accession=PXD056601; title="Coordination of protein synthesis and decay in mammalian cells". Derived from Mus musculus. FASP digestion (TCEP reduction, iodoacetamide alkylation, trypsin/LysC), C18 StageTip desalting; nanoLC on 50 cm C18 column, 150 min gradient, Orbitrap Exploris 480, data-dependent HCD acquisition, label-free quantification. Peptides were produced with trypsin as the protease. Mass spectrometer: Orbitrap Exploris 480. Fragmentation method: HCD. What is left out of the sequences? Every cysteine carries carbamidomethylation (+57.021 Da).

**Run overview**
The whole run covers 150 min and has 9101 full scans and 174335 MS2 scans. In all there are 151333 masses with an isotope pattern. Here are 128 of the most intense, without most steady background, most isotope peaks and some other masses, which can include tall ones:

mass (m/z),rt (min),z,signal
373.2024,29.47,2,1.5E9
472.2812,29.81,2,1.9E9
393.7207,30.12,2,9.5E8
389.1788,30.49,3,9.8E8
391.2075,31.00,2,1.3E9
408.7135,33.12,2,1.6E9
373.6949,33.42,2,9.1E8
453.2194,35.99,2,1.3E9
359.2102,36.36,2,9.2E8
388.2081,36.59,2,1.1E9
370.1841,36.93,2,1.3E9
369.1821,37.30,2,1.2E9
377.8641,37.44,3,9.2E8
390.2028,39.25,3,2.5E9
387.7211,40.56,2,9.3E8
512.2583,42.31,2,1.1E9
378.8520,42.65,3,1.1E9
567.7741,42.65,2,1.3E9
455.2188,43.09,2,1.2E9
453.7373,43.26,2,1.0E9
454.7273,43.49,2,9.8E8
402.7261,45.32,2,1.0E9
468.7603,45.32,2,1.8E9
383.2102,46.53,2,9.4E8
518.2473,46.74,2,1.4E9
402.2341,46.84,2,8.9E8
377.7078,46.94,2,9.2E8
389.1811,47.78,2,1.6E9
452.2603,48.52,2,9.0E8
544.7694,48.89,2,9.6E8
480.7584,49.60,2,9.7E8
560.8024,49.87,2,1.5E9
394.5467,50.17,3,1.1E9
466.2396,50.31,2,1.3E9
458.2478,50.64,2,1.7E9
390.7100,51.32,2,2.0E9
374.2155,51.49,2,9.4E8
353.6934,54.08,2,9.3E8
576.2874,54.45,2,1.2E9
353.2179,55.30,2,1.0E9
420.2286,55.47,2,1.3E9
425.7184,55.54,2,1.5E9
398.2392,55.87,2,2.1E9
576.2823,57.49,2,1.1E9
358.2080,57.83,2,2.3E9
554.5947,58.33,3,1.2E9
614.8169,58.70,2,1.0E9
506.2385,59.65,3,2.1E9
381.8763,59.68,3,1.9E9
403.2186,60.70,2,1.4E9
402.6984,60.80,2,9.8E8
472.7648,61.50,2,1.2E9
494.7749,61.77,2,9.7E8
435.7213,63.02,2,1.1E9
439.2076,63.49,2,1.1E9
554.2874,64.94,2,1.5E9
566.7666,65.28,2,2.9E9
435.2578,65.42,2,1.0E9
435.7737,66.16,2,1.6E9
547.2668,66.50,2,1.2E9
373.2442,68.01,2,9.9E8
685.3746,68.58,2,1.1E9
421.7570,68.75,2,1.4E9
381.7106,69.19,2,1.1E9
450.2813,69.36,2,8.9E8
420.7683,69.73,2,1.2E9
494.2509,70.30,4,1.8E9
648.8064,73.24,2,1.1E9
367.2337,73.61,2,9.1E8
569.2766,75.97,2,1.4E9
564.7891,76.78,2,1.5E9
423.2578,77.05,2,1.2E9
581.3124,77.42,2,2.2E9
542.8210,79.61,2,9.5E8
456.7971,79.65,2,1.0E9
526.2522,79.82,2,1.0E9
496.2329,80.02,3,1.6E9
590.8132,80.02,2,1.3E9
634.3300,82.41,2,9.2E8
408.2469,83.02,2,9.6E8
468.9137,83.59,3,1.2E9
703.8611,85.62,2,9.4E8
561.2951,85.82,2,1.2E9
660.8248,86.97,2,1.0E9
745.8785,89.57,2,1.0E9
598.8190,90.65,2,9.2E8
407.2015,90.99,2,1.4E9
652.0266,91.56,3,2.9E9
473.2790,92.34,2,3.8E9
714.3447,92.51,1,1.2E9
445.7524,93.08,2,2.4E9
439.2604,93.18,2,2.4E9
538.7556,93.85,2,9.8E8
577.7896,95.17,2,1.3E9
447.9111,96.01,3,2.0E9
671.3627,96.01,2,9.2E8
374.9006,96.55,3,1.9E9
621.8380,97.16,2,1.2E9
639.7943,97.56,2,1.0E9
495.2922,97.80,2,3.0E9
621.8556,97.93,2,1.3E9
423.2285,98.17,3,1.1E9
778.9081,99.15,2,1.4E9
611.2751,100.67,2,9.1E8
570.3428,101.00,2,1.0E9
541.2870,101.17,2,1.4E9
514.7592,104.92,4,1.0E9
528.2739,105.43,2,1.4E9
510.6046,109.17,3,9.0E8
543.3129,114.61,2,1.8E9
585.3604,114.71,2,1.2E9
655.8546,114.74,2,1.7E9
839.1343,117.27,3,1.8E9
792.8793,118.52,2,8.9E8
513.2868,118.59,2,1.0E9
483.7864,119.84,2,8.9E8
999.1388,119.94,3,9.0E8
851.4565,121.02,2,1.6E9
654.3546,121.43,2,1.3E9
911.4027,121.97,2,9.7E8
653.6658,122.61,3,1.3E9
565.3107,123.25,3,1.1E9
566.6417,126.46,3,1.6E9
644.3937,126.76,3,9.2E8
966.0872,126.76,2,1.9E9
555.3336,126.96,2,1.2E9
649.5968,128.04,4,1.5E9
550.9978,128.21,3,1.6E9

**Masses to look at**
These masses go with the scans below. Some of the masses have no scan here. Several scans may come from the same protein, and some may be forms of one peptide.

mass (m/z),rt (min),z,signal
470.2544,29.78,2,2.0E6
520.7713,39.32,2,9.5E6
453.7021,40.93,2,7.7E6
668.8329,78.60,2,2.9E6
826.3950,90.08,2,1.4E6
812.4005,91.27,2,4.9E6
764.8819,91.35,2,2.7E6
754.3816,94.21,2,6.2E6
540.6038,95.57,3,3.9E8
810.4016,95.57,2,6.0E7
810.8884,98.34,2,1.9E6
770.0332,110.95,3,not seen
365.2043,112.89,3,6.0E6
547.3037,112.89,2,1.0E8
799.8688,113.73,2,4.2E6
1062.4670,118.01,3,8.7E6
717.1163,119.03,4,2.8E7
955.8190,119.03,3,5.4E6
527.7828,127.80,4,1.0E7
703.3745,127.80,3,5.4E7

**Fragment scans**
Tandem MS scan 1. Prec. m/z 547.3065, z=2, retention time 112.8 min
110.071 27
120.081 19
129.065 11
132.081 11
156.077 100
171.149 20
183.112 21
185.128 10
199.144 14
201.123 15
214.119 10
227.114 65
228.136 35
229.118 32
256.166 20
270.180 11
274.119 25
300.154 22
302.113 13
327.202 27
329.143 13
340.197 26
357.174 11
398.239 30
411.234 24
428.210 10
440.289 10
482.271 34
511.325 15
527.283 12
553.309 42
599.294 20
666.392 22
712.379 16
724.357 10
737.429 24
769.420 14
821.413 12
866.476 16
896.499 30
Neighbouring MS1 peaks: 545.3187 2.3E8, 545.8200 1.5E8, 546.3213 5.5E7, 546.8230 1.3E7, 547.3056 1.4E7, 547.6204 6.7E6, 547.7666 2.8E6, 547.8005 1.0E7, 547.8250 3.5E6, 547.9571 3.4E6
Fragment assignments:
m/z 110.071: imm. H
m/z 129.065: b2
m/z 156.077: y1
m/z 185.128: AL internal
m/z 201.123: VE-CO internal
m/z 214.119: AAA internal
m/z 227.114: y2
m/z 228.136: b3
m/z 229.118: VE internal
m/z 256.166: ALA internal
m/z 300.154: AVE internal
m/z 327.202: ALAA internal
m/z 340.197: y3
m/z 357.174: b4
m/z 411.234: y4
m/z 428.210: b5
m/z 482.271: y5
m/z 553.309: y6
m/z 666.392: y7
m/z 737.429: y8
m/z 866.476: y9
Best hit: GAVEALAAALAH - 99%
Source protein: Nucleolar RNA helicase 2 (Ddx21, Q9JIK5)

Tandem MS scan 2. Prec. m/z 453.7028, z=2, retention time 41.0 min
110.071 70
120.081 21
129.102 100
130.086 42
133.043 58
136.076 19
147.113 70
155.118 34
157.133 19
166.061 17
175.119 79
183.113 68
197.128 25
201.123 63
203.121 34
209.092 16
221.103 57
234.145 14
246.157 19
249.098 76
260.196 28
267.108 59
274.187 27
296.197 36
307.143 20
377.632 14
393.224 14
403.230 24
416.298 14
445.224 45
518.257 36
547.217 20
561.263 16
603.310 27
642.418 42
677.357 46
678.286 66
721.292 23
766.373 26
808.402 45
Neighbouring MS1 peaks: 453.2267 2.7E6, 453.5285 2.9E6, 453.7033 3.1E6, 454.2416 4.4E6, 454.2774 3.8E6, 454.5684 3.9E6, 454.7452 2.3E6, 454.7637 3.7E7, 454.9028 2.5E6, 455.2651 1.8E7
Fragment assignments: no ion series assigned
Best hit: no confident match

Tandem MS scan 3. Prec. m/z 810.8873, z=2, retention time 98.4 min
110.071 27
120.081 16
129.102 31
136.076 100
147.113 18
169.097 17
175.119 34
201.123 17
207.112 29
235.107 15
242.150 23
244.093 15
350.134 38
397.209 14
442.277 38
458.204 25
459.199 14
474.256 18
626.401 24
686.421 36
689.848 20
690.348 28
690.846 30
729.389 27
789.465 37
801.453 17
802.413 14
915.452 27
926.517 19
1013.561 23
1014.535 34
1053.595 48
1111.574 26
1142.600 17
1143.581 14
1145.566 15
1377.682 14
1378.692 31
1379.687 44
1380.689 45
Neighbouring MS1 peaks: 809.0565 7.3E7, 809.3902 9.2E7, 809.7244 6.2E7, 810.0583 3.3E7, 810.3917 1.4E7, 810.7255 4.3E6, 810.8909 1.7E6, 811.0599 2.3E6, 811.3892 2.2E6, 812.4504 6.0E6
Fragment assignments:
m/z 110.071: imm. H
m/z 136.076: imm. Y
m/z 175.119: y1
m/z 442.277: y4
m/z 459.199: SHYA internal
m/z 626.401: y6
m/z 789.465: y7
m/z 926.517: y8
m/z 1013.561: y9
m/z 1142.600: y10
Best hit: QWYESHYALPLGR isolated at M+1 - 40%; Q[+0.9840]WYESHYALPLGR - 40%
Deamidation and a 13C precursor both add about 1 Da.
Source protein: Small ribosomal subunit protein eS8 (Rps8, P62242), if the peptide is right

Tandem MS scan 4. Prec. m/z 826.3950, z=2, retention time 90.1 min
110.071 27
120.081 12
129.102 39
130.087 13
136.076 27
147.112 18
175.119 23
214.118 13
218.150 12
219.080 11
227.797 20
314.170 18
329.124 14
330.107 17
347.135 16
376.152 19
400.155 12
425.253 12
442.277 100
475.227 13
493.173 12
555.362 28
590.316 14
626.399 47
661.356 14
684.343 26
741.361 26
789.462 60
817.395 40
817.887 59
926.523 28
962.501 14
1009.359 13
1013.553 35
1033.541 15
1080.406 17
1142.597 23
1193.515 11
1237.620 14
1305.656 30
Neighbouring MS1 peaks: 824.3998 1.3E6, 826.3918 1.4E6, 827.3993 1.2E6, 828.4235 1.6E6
Fragment assignments:
m/z 110.071: imm. H
m/z 136.076: imm. Y
m/z 175.119: y1
m/z 329.124: b2-H2O
m/z 330.107: b2-NH3
m/z 347.135: b2
m/z 425.253: y4-NH3
m/z 442.277: y4
m/z 493.173: b3-NH3
m/z 555.362: y5
m/z 626.399: y6
m/z 789.462: y7
m/z 817.395: parent-H2O++
m/z 817.887: parent-NH3++
m/z 926.523: y8
m/z 1013.553: y9
m/z 1080.406: b8-NH3
m/z 1142.597: y10
m/z 1305.656: y11
Best hit: QW[+31.9898]YESHYALPLGR - 90%
Source protein: Small ribosomal subunit protein eS8 (Rps8, P62242)

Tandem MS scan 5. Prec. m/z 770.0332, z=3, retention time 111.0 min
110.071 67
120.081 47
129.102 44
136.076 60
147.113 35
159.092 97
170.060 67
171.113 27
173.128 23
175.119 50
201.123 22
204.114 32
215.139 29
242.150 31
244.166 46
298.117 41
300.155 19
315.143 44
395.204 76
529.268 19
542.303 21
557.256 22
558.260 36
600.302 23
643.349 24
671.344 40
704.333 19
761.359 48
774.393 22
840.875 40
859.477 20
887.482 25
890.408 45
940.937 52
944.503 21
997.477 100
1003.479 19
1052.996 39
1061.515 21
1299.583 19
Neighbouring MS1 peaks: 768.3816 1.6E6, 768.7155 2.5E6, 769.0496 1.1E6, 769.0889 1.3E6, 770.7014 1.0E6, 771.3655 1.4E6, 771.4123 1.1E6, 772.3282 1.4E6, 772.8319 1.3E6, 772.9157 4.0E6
Fragment assignments:
m/z 136.076: imm. Y
m/z 159.092: imm. W
m/z 171.113: VA internal
m/z 173.128: TV-CO internal
m/z 175.119: y1
m/z 201.123: TV internal
m/z 215.139: LT internal
m/z 242.150: QL internal
m/z 298.117: b2-NH3
m/z 300.155: LEG internal
m/z 315.143: b2
m/z 395.204: y3
m/z 529.268: b4
m/z 558.260: y10-NH3++
m/z 704.333: y6
m/z 761.359: y7
m/z 840.875: y15++
m/z 890.408: y8
m/z 940.937: y17++
m/z 997.477: y18++
m/z 1003.479: y9
m/z 1052.996: y19-NH3++
m/z 1061.515: y19++
Best hit: WQLTVATEQPELEGPPDGYR with a sodium ion in place of a proton (+21.982 Da) (unlocalised) - 90%
Source protein: Nucleolar RNA helicase 2 (Ddx21, Q9JIK5)

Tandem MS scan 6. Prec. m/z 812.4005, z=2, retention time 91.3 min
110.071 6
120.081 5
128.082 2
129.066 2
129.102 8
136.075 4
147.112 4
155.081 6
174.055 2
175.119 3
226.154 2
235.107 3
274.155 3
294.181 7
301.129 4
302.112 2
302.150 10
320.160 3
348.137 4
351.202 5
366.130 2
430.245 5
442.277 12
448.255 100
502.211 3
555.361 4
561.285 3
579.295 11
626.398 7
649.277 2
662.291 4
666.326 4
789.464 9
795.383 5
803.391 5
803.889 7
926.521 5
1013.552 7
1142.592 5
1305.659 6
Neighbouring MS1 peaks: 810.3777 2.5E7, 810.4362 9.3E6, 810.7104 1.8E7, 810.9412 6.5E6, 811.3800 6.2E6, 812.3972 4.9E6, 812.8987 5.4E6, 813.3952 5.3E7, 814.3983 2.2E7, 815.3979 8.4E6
Relative to scan 4, the neutral mass is about 27.99 Da lighter. Recurring here: that scan's y4, y5, y6, y7, y8, y9, y10 and y11.
Fragment assignments:
m/z 110.071: imm. H
m/z 136.075: imm. Y
m/z 175.119: y1
m/z 301.129: b2-H2O
m/z 302.112: b2-NH3
m/z 442.277: y4
m/z 555.361: y5
m/z 626.398: y6
m/z 789.464: y7
m/z 803.391: parent-H2O++
m/z 803.889: parent-NH3++
m/z 926.521: y8
m/z 1013.552: y9
m/z 1142.592: y10
m/z 1305.659: y11
Best hit: QW[+3.9949]YESHYALPLGR - 90%
Source protein: Small ribosomal subunit protein eS8 (Rps8, P62242)

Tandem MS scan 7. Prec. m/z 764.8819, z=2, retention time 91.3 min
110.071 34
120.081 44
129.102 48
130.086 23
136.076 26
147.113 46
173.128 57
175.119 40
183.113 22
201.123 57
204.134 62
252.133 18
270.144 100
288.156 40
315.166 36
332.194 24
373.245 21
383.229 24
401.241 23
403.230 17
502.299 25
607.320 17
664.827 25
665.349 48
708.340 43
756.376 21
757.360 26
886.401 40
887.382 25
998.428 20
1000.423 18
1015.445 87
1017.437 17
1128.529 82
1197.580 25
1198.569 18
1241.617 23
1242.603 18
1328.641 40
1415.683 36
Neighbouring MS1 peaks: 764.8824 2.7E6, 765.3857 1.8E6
Fragment assignments:
m/z 120.081: imm. F
m/z 129.102: y1-H2O
m/z 130.086: y1-NH3
m/z 147.113: y1
m/z 173.128: a2
m/z 183.113: b2-H2O
m/z 201.123: b2
m/z 204.134: y2
m/z 270.144: b3-H2O
m/z 288.156: b3
m/z 315.166: y3-NH3
m/z 332.194: y3
m/z 373.245: a4
m/z 383.229: b4-H2O
m/z 401.241: b4
m/z 607.320: y5
m/z 664.827: y11++
m/z 665.349: b6
m/z 708.340: y12++
m/z 756.376: parent-NH3++
m/z 998.428: y8-NH3
m/z 1015.445: y8
m/z 1128.529: y9
m/z 1197.580: b10
m/z 1241.617: y10
m/z 1328.641: y11
m/z 1415.683: y12
Best hit: ISSLLEEQFQQGK and a sodium ion in place of a proton (+21.982 Da), position not fixed by the fragments - 90%
Source protein: Small ribosomal subunit protein eS8 (Rps8, P62242)

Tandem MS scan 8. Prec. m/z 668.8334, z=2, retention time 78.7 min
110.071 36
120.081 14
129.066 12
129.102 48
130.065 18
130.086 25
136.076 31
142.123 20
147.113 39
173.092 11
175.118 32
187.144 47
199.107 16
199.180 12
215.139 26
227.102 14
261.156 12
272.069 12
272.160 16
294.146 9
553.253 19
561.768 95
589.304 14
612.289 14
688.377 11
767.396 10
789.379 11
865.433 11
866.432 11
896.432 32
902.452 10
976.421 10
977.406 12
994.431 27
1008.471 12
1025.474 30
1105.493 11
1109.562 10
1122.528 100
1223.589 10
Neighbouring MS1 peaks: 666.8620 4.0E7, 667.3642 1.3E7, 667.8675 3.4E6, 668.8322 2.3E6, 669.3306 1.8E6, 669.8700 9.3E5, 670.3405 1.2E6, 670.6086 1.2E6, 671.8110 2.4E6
Fragment assignments:
m/z 129.102: y1-H2O
m/z 130.086: y1-NH3
m/z 147.113: y1
m/z 187.144: a2
m/z 199.107: TP internal
m/z 215.139: b2
m/z 227.102: PE internal
m/z 261.156: y2
m/z 553.253: y9-NH3++
m/z 561.768: y9++
m/z 612.289: y10++
m/z 767.396: y6
m/z 896.432: y7
m/z 1025.474: y8
m/z 1105.493: y9-NH3
m/z 1122.528: y9
Best hit: LTPEEEEILNK with a sodium ion in place of a proton (+21.982 Da); the site is not settled - 90%
Source protein: Small ribosomal subunit protein eS8 (Rps8, P62242)

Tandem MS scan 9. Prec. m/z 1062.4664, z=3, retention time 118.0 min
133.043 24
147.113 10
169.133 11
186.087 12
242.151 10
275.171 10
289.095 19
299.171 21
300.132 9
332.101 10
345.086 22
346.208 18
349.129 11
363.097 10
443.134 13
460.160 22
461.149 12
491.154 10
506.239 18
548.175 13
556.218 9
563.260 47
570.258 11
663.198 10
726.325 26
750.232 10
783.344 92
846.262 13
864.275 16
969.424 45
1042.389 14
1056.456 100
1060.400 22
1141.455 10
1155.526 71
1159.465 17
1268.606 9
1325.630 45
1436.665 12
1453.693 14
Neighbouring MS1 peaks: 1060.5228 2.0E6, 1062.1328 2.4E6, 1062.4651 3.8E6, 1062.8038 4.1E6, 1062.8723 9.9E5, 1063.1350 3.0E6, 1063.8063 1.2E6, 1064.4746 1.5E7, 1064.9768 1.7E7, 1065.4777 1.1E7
Fragment assignments: no ion series assigned
Best hit: no confident match

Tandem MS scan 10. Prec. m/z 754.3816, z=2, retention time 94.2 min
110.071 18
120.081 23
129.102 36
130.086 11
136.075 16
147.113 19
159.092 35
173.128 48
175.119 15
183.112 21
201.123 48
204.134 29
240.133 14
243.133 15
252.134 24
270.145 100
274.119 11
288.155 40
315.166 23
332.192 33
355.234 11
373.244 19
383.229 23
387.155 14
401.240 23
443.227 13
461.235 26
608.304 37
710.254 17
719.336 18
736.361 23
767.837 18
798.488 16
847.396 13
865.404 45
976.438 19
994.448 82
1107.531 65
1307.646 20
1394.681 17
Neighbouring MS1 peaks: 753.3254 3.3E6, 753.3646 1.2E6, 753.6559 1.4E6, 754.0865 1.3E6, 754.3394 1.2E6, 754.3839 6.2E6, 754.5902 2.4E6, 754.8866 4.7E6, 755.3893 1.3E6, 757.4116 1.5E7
Against scan 7, this peptide measures about 21.00 Da lighter. Shared peaks include that scan's b2, b3, b4, y1, y2 and y3. Shifted by that mass: scan 7's y8 to 994.448, y9 to 1107.531, y11 to 1307.646, y12 to 1394.681.
Fragment assignments:
m/z 120.081: imm. F
m/z 129.102: y1-H2O
m/z 130.086: y1-NH3
m/z 147.113: y1
m/z 173.128: a2
m/z 183.112: b2-H2O
m/z 201.123: b2
m/z 204.134: y2
m/z 243.133: LE internal
m/z 270.145: b3-H2O
m/z 288.155: b3
m/z 315.166: y3-NH3
m/z 332.192: y3
m/z 373.244: a4
m/z 383.229: b4-H2O
m/z 401.240: b4
m/z 443.227: y4-H2O
m/z 461.235: y4
m/z 608.304: y5
m/z 719.336: y6-NH3
m/z 736.361: y6
m/z 847.396: y7-H2O
m/z 865.404: y7
m/z 976.438: y8-H2O
m/z 994.448: y8
m/z 1107.531: y9
m/z 1307.646: y11
m/z 1394.681: y12
Best hit: ISSLLEEQFQ[+0.9840]QGK - 95%
Source protein: Small ribosomal subunit protein eS8 (Rps8, P62242)

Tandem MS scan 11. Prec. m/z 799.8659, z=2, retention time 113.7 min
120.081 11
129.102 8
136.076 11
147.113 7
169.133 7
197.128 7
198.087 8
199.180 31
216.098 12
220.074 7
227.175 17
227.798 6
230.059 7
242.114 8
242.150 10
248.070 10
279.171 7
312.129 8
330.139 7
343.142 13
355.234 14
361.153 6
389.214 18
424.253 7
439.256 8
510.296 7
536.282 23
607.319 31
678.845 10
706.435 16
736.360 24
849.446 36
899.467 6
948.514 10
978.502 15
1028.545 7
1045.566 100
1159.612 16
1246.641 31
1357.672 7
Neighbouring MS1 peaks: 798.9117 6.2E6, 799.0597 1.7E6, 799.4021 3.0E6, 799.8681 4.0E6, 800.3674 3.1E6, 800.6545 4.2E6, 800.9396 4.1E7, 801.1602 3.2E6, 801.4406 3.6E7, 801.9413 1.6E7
Fragment assignments:
m/z 129.102: y1-H2O
m/z 136.076: imm. Y
m/z 147.113: y1
m/z 220.074: a2
m/z 230.059: b2-H2O
m/z 248.070: b2
m/z 343.142: b3-H2O
m/z 361.153: b3
m/z 978.502: y8
Best hit: CSIEMPNISYAWK - 90%
Source protein: Nucleolar RNA helicase 2 (Ddx21, Q9JIK5)

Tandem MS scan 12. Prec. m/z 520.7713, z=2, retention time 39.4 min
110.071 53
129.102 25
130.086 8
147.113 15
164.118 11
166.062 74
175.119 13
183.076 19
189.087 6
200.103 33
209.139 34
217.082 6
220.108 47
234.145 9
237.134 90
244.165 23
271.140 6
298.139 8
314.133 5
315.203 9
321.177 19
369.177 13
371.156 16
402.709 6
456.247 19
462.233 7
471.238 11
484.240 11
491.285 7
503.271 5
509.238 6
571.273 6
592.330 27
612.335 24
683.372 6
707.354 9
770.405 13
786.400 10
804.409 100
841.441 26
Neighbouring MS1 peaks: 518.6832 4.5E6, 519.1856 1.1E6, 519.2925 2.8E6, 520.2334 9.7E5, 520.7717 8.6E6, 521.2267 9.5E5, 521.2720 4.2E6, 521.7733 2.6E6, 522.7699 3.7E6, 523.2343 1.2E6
Fragment assignments:
m/z 129.102: y1-H2O
m/z 130.086: y1-NH3
m/z 147.113: y1
m/z 183.076: b2-NH3
m/z 200.103: b2
m/z 244.165: y2
m/z 271.140: b3
m/z 298.139: PAQ[+0.9840] internal
m/z 315.203: y3
m/z 369.177: APAQ[+0.9840] internal
m/z 509.238: b6-NH3
m/z 612.335: y6
m/z 683.372: y7
m/z 770.405: y8
m/z 841.441: y9
Best hit: AQASAPAQ[+0.9840]APK - 95%
Source protein: Large ribosomal subunit protein eL29 (Rpl29, P47915)

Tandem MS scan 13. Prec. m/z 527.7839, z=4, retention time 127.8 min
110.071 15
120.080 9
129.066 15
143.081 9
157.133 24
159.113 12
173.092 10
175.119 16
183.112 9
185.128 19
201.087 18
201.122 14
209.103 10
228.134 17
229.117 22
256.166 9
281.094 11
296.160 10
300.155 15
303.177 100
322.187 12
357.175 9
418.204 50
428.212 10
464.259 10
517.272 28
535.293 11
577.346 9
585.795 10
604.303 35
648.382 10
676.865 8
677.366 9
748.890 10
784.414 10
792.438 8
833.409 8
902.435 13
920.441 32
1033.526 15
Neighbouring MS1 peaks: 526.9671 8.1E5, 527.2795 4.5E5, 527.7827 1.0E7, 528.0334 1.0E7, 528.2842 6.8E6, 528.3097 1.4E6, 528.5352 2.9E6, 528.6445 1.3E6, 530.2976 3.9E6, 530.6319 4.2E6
Compared with scan 1, this peptide measures about 1014.51 Da heavier. The peaks in common include scan 1's b2, b3, b4 and b5.
Fragment assignments:
m/z 110.071: imm. H
m/z 129.066: b2
m/z 143.081: AA internal
m/z 157.133: AL-CO internal
m/z 173.092: AT internal
m/z 175.119: y1
m/z 183.112: IS-H2O internal
m/z 185.128: AL internal
m/z 201.087: EA internal
m/z 201.122: IS internal
m/z 209.103: AH internal
m/z 228.134: b3
m/z 229.117: VE internal
m/z 256.166: ALA internal
m/z 300.155: AVE internal
m/z 303.177: y2
m/z 322.187: LAH internal
m/z 357.175: b4
m/z 418.204: y3
m/z 428.212: b5
m/z 517.272: y4
m/z 585.795: y11++
m/z 604.303: y5
m/z 748.890: y15++
m/z 784.414: y16++
m/z 833.409: y8
m/z 902.435: y9-H2O
m/z 920.441: y9
m/z 1033.526: y10
Best hit: GAVEALAAALAHISGATSVDQR - 99%
Source protein: Nucleolar RNA helicase 2 (Ddx21, Q9JIK5)

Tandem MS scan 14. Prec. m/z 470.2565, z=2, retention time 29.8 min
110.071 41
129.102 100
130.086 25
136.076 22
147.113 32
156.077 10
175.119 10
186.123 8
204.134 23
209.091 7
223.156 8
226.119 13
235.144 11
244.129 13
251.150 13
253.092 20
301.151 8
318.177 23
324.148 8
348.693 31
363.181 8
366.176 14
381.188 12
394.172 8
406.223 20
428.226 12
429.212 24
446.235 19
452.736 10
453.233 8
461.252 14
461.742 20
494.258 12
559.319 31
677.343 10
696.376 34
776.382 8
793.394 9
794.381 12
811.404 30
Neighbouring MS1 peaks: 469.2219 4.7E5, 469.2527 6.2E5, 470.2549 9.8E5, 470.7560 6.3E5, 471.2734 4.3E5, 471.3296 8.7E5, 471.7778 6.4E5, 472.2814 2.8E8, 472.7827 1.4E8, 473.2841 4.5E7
Fragment assignments:
m/z 110.071: imm. H
m/z 129.102: y1-H2O
m/z 130.086: y1-NH3
m/z 147.113: y1
m/z 186.123: y2-H2O
m/z 204.134: y2
m/z 223.156: HL-CO internal
m/z 226.119: b2-H2O
m/z 244.129: b2
m/z 251.150: HL internal
m/z 253.092: DH internal
m/z 301.151: y3-NH3
m/z 318.177: y3
m/z 348.693: y6++
m/z 363.181: b3-H2O
m/z 366.176: DHL internal
m/z 381.188: b3
m/z 428.226: y4-H2O
m/z 429.212: y4-NH3
m/z 446.235: y4
m/z 461.252: parent-H2O++
m/z 461.742: parent-NH3++
m/z 559.319: y5
m/z 696.376: y6
m/z 793.394: b7
m/z 794.381: y7-NH3
m/z 811.404: y7
Best hit: KDHLQNGK - 99%
Source protein: Nucleolar RNA helicase 2 (Ddx21, Q9JIK5)

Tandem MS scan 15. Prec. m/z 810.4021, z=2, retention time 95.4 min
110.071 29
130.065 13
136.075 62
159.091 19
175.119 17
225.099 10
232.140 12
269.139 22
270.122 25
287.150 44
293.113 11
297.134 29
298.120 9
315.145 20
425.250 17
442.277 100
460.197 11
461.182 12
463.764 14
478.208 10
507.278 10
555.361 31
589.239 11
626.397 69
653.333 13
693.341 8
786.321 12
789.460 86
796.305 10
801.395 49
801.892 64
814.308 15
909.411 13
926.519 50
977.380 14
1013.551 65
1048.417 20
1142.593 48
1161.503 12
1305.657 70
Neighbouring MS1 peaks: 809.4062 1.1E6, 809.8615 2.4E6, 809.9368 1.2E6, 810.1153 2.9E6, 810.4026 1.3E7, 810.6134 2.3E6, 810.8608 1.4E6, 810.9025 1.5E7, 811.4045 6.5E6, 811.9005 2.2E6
Relative to scan 6, this peptide measures about 4.00 Da lighter. Recurring here: scan 6's y4, y5, y6, y7, y8, y9, y10 and y11.
Fragment assignments:
m/z 110.071: imm. H
m/z 136.075: imm. Y
m/z 159.091: imm. W
m/z 175.119: y1
m/z 225.099: SH internal
m/z 232.140: y2
m/z 287.150: a2
m/z 293.113: YE internal
m/z 297.134: b2-H2O
m/z 298.120: b2-NH3
m/z 315.145: b2
m/z 425.250: y4-NH3
m/z 442.277: y4
m/z 460.197: b3-H2O
m/z 461.182: b3-NH3
m/z 463.764: y8++
m/z 478.208: b3
m/z 507.278: y9++
m/z 555.361: y5
m/z 589.239: b4-H2O
m/z 626.397: y6
m/z 653.333: y11++
m/z 789.460: y7
m/z 801.395: parent-H2O++
m/z 801.892: parent-NH3++
m/z 814.308: b6-NH3
m/z 926.519: y8
m/z 977.380: b7-NH3
m/z 1013.551: y9
m/z 1048.417: b8-NH3
m/z 1142.593: y10
m/z 1161.503: b9-NH3
m/z 1305.657: y11
Best hit: QWYESHYALPLGR - 99%
Source protein: Small ribosomal subunit protein eS8 (Rps8, P62242)

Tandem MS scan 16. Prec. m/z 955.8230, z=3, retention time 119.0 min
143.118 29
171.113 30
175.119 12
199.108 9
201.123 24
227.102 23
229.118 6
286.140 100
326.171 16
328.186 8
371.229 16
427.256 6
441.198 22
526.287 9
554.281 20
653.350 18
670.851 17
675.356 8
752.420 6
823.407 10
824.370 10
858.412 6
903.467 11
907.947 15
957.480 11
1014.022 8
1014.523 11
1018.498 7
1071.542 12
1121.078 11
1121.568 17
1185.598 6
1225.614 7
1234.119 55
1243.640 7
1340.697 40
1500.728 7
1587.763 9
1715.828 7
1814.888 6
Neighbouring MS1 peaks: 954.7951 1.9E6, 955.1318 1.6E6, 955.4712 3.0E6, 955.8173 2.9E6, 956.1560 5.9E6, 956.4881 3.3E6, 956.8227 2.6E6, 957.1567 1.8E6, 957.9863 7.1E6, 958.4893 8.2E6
Fragment assignments:
m/z 143.118: a2
m/z 171.113: b2
m/z 175.119: y1
m/z 199.108: PE-CO internal
m/z 201.123: LD-CO internal
m/z 227.102: PE internal
m/z 229.118: LD internal
m/z 286.140: b3
m/z 326.171: DIP internal
m/z 328.186: VDL internal
m/z 427.256: VDLV internal
m/z 441.198: PEVD internal
m/z 554.281: PEVDL internal
m/z 653.350: PEVDLV internal
m/z 670.851: y11++
m/z 675.356: y5
m/z 858.412: y14++
m/z 903.467: y7
m/z 907.947: y15++
m/z 957.480: y16++
m/z 1014.022: y17++
m/z 1014.523: y17++ isotope
m/z 1018.498: y8
m/z 1071.542: y18++
m/z 1121.078: y19++
m/z 1185.598: y20++
m/z 1234.119: y21++
m/z 1243.640: y10
m/z 1340.697: y11
m/z 1500.728: y12
m/z 1587.763: y13
m/z 1715.828: y14
m/z 1814.888: y15
Best hit: GLDIPEVDLVVQSCPPKDVESYIHR - 99%
Source protein: Nucleolar RNA helicase 2 (Ddx21, Q9JIK5)

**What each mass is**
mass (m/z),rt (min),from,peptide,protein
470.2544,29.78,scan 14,KDHLQNGK,Ddx21
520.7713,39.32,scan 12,AQASAPAQ[+0.9840]APK,Rpl29
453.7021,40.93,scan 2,unknown,-
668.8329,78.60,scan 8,"LTPEEEEILNK and a sodium ion in place of a proton (+21.982 Da), position not fixed by the fragments",Rps8
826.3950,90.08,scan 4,QW[+31.9898]YESHYALPLGR,Rps8
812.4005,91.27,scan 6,QW[+3.9949]YESHYALPLGR,Rps8
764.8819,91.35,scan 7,ISSLLEEQFQQGK with a sodium ion in place of a proton (+21.982 Da) (unlocalised),Rps8
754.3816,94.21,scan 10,ISSLLEEQFQ[+0.9840]QGK,Rps8
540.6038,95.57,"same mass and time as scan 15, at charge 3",QWYESHYALPLGR,Rps8
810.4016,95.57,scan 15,QWYESHYALPLGR,Rps8
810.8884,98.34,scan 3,QWYESHYALPLGR isolated at M+1 (only a guess),"Rps8, if the peptide is right"
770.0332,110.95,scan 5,WQLTVATEQPELEGPPDGYR with a sodium ion in place of a proton (+21.982 Da) (unlocalised),Ddx21
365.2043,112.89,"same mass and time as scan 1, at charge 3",GAVEALAAALAH,Ddx21
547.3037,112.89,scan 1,GAVEALAAALAH,Ddx21
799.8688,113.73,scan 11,CSIEMPNISYAWK,Ddx21
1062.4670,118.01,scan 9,unknown,-
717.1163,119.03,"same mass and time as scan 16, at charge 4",GLDIPEVDLVVQSCPPKDVESYIHR,Ddx21
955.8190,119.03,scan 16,GLDIPEVDLVVQSCPPKDVESYIHR,Ddx21
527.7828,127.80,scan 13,GAVEALAAALAHISGATSVDQR,Ddx21
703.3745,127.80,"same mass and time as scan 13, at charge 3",GAVEALAAALAHISGATSVDQR,Ddx21

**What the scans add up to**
- Scans 1, 5, 11, 13, 14 and 16: 6 peptides of Nucleolar RNA helicase 2 (Ddx21, Q9JIK5). These scans cover residues 392-399, 572-596, 678-699, 715-727 and 775-794 of its 851 residues.
- Scans 4, 6, 7, 8, 10 and 15: 3 peptides of Small ribosomal subunit protein eS8 (Rps8, P62242). These scans cover residues 111-123, 129-139 and 158-170 of its 208 residues. Scan 3 may belong here too.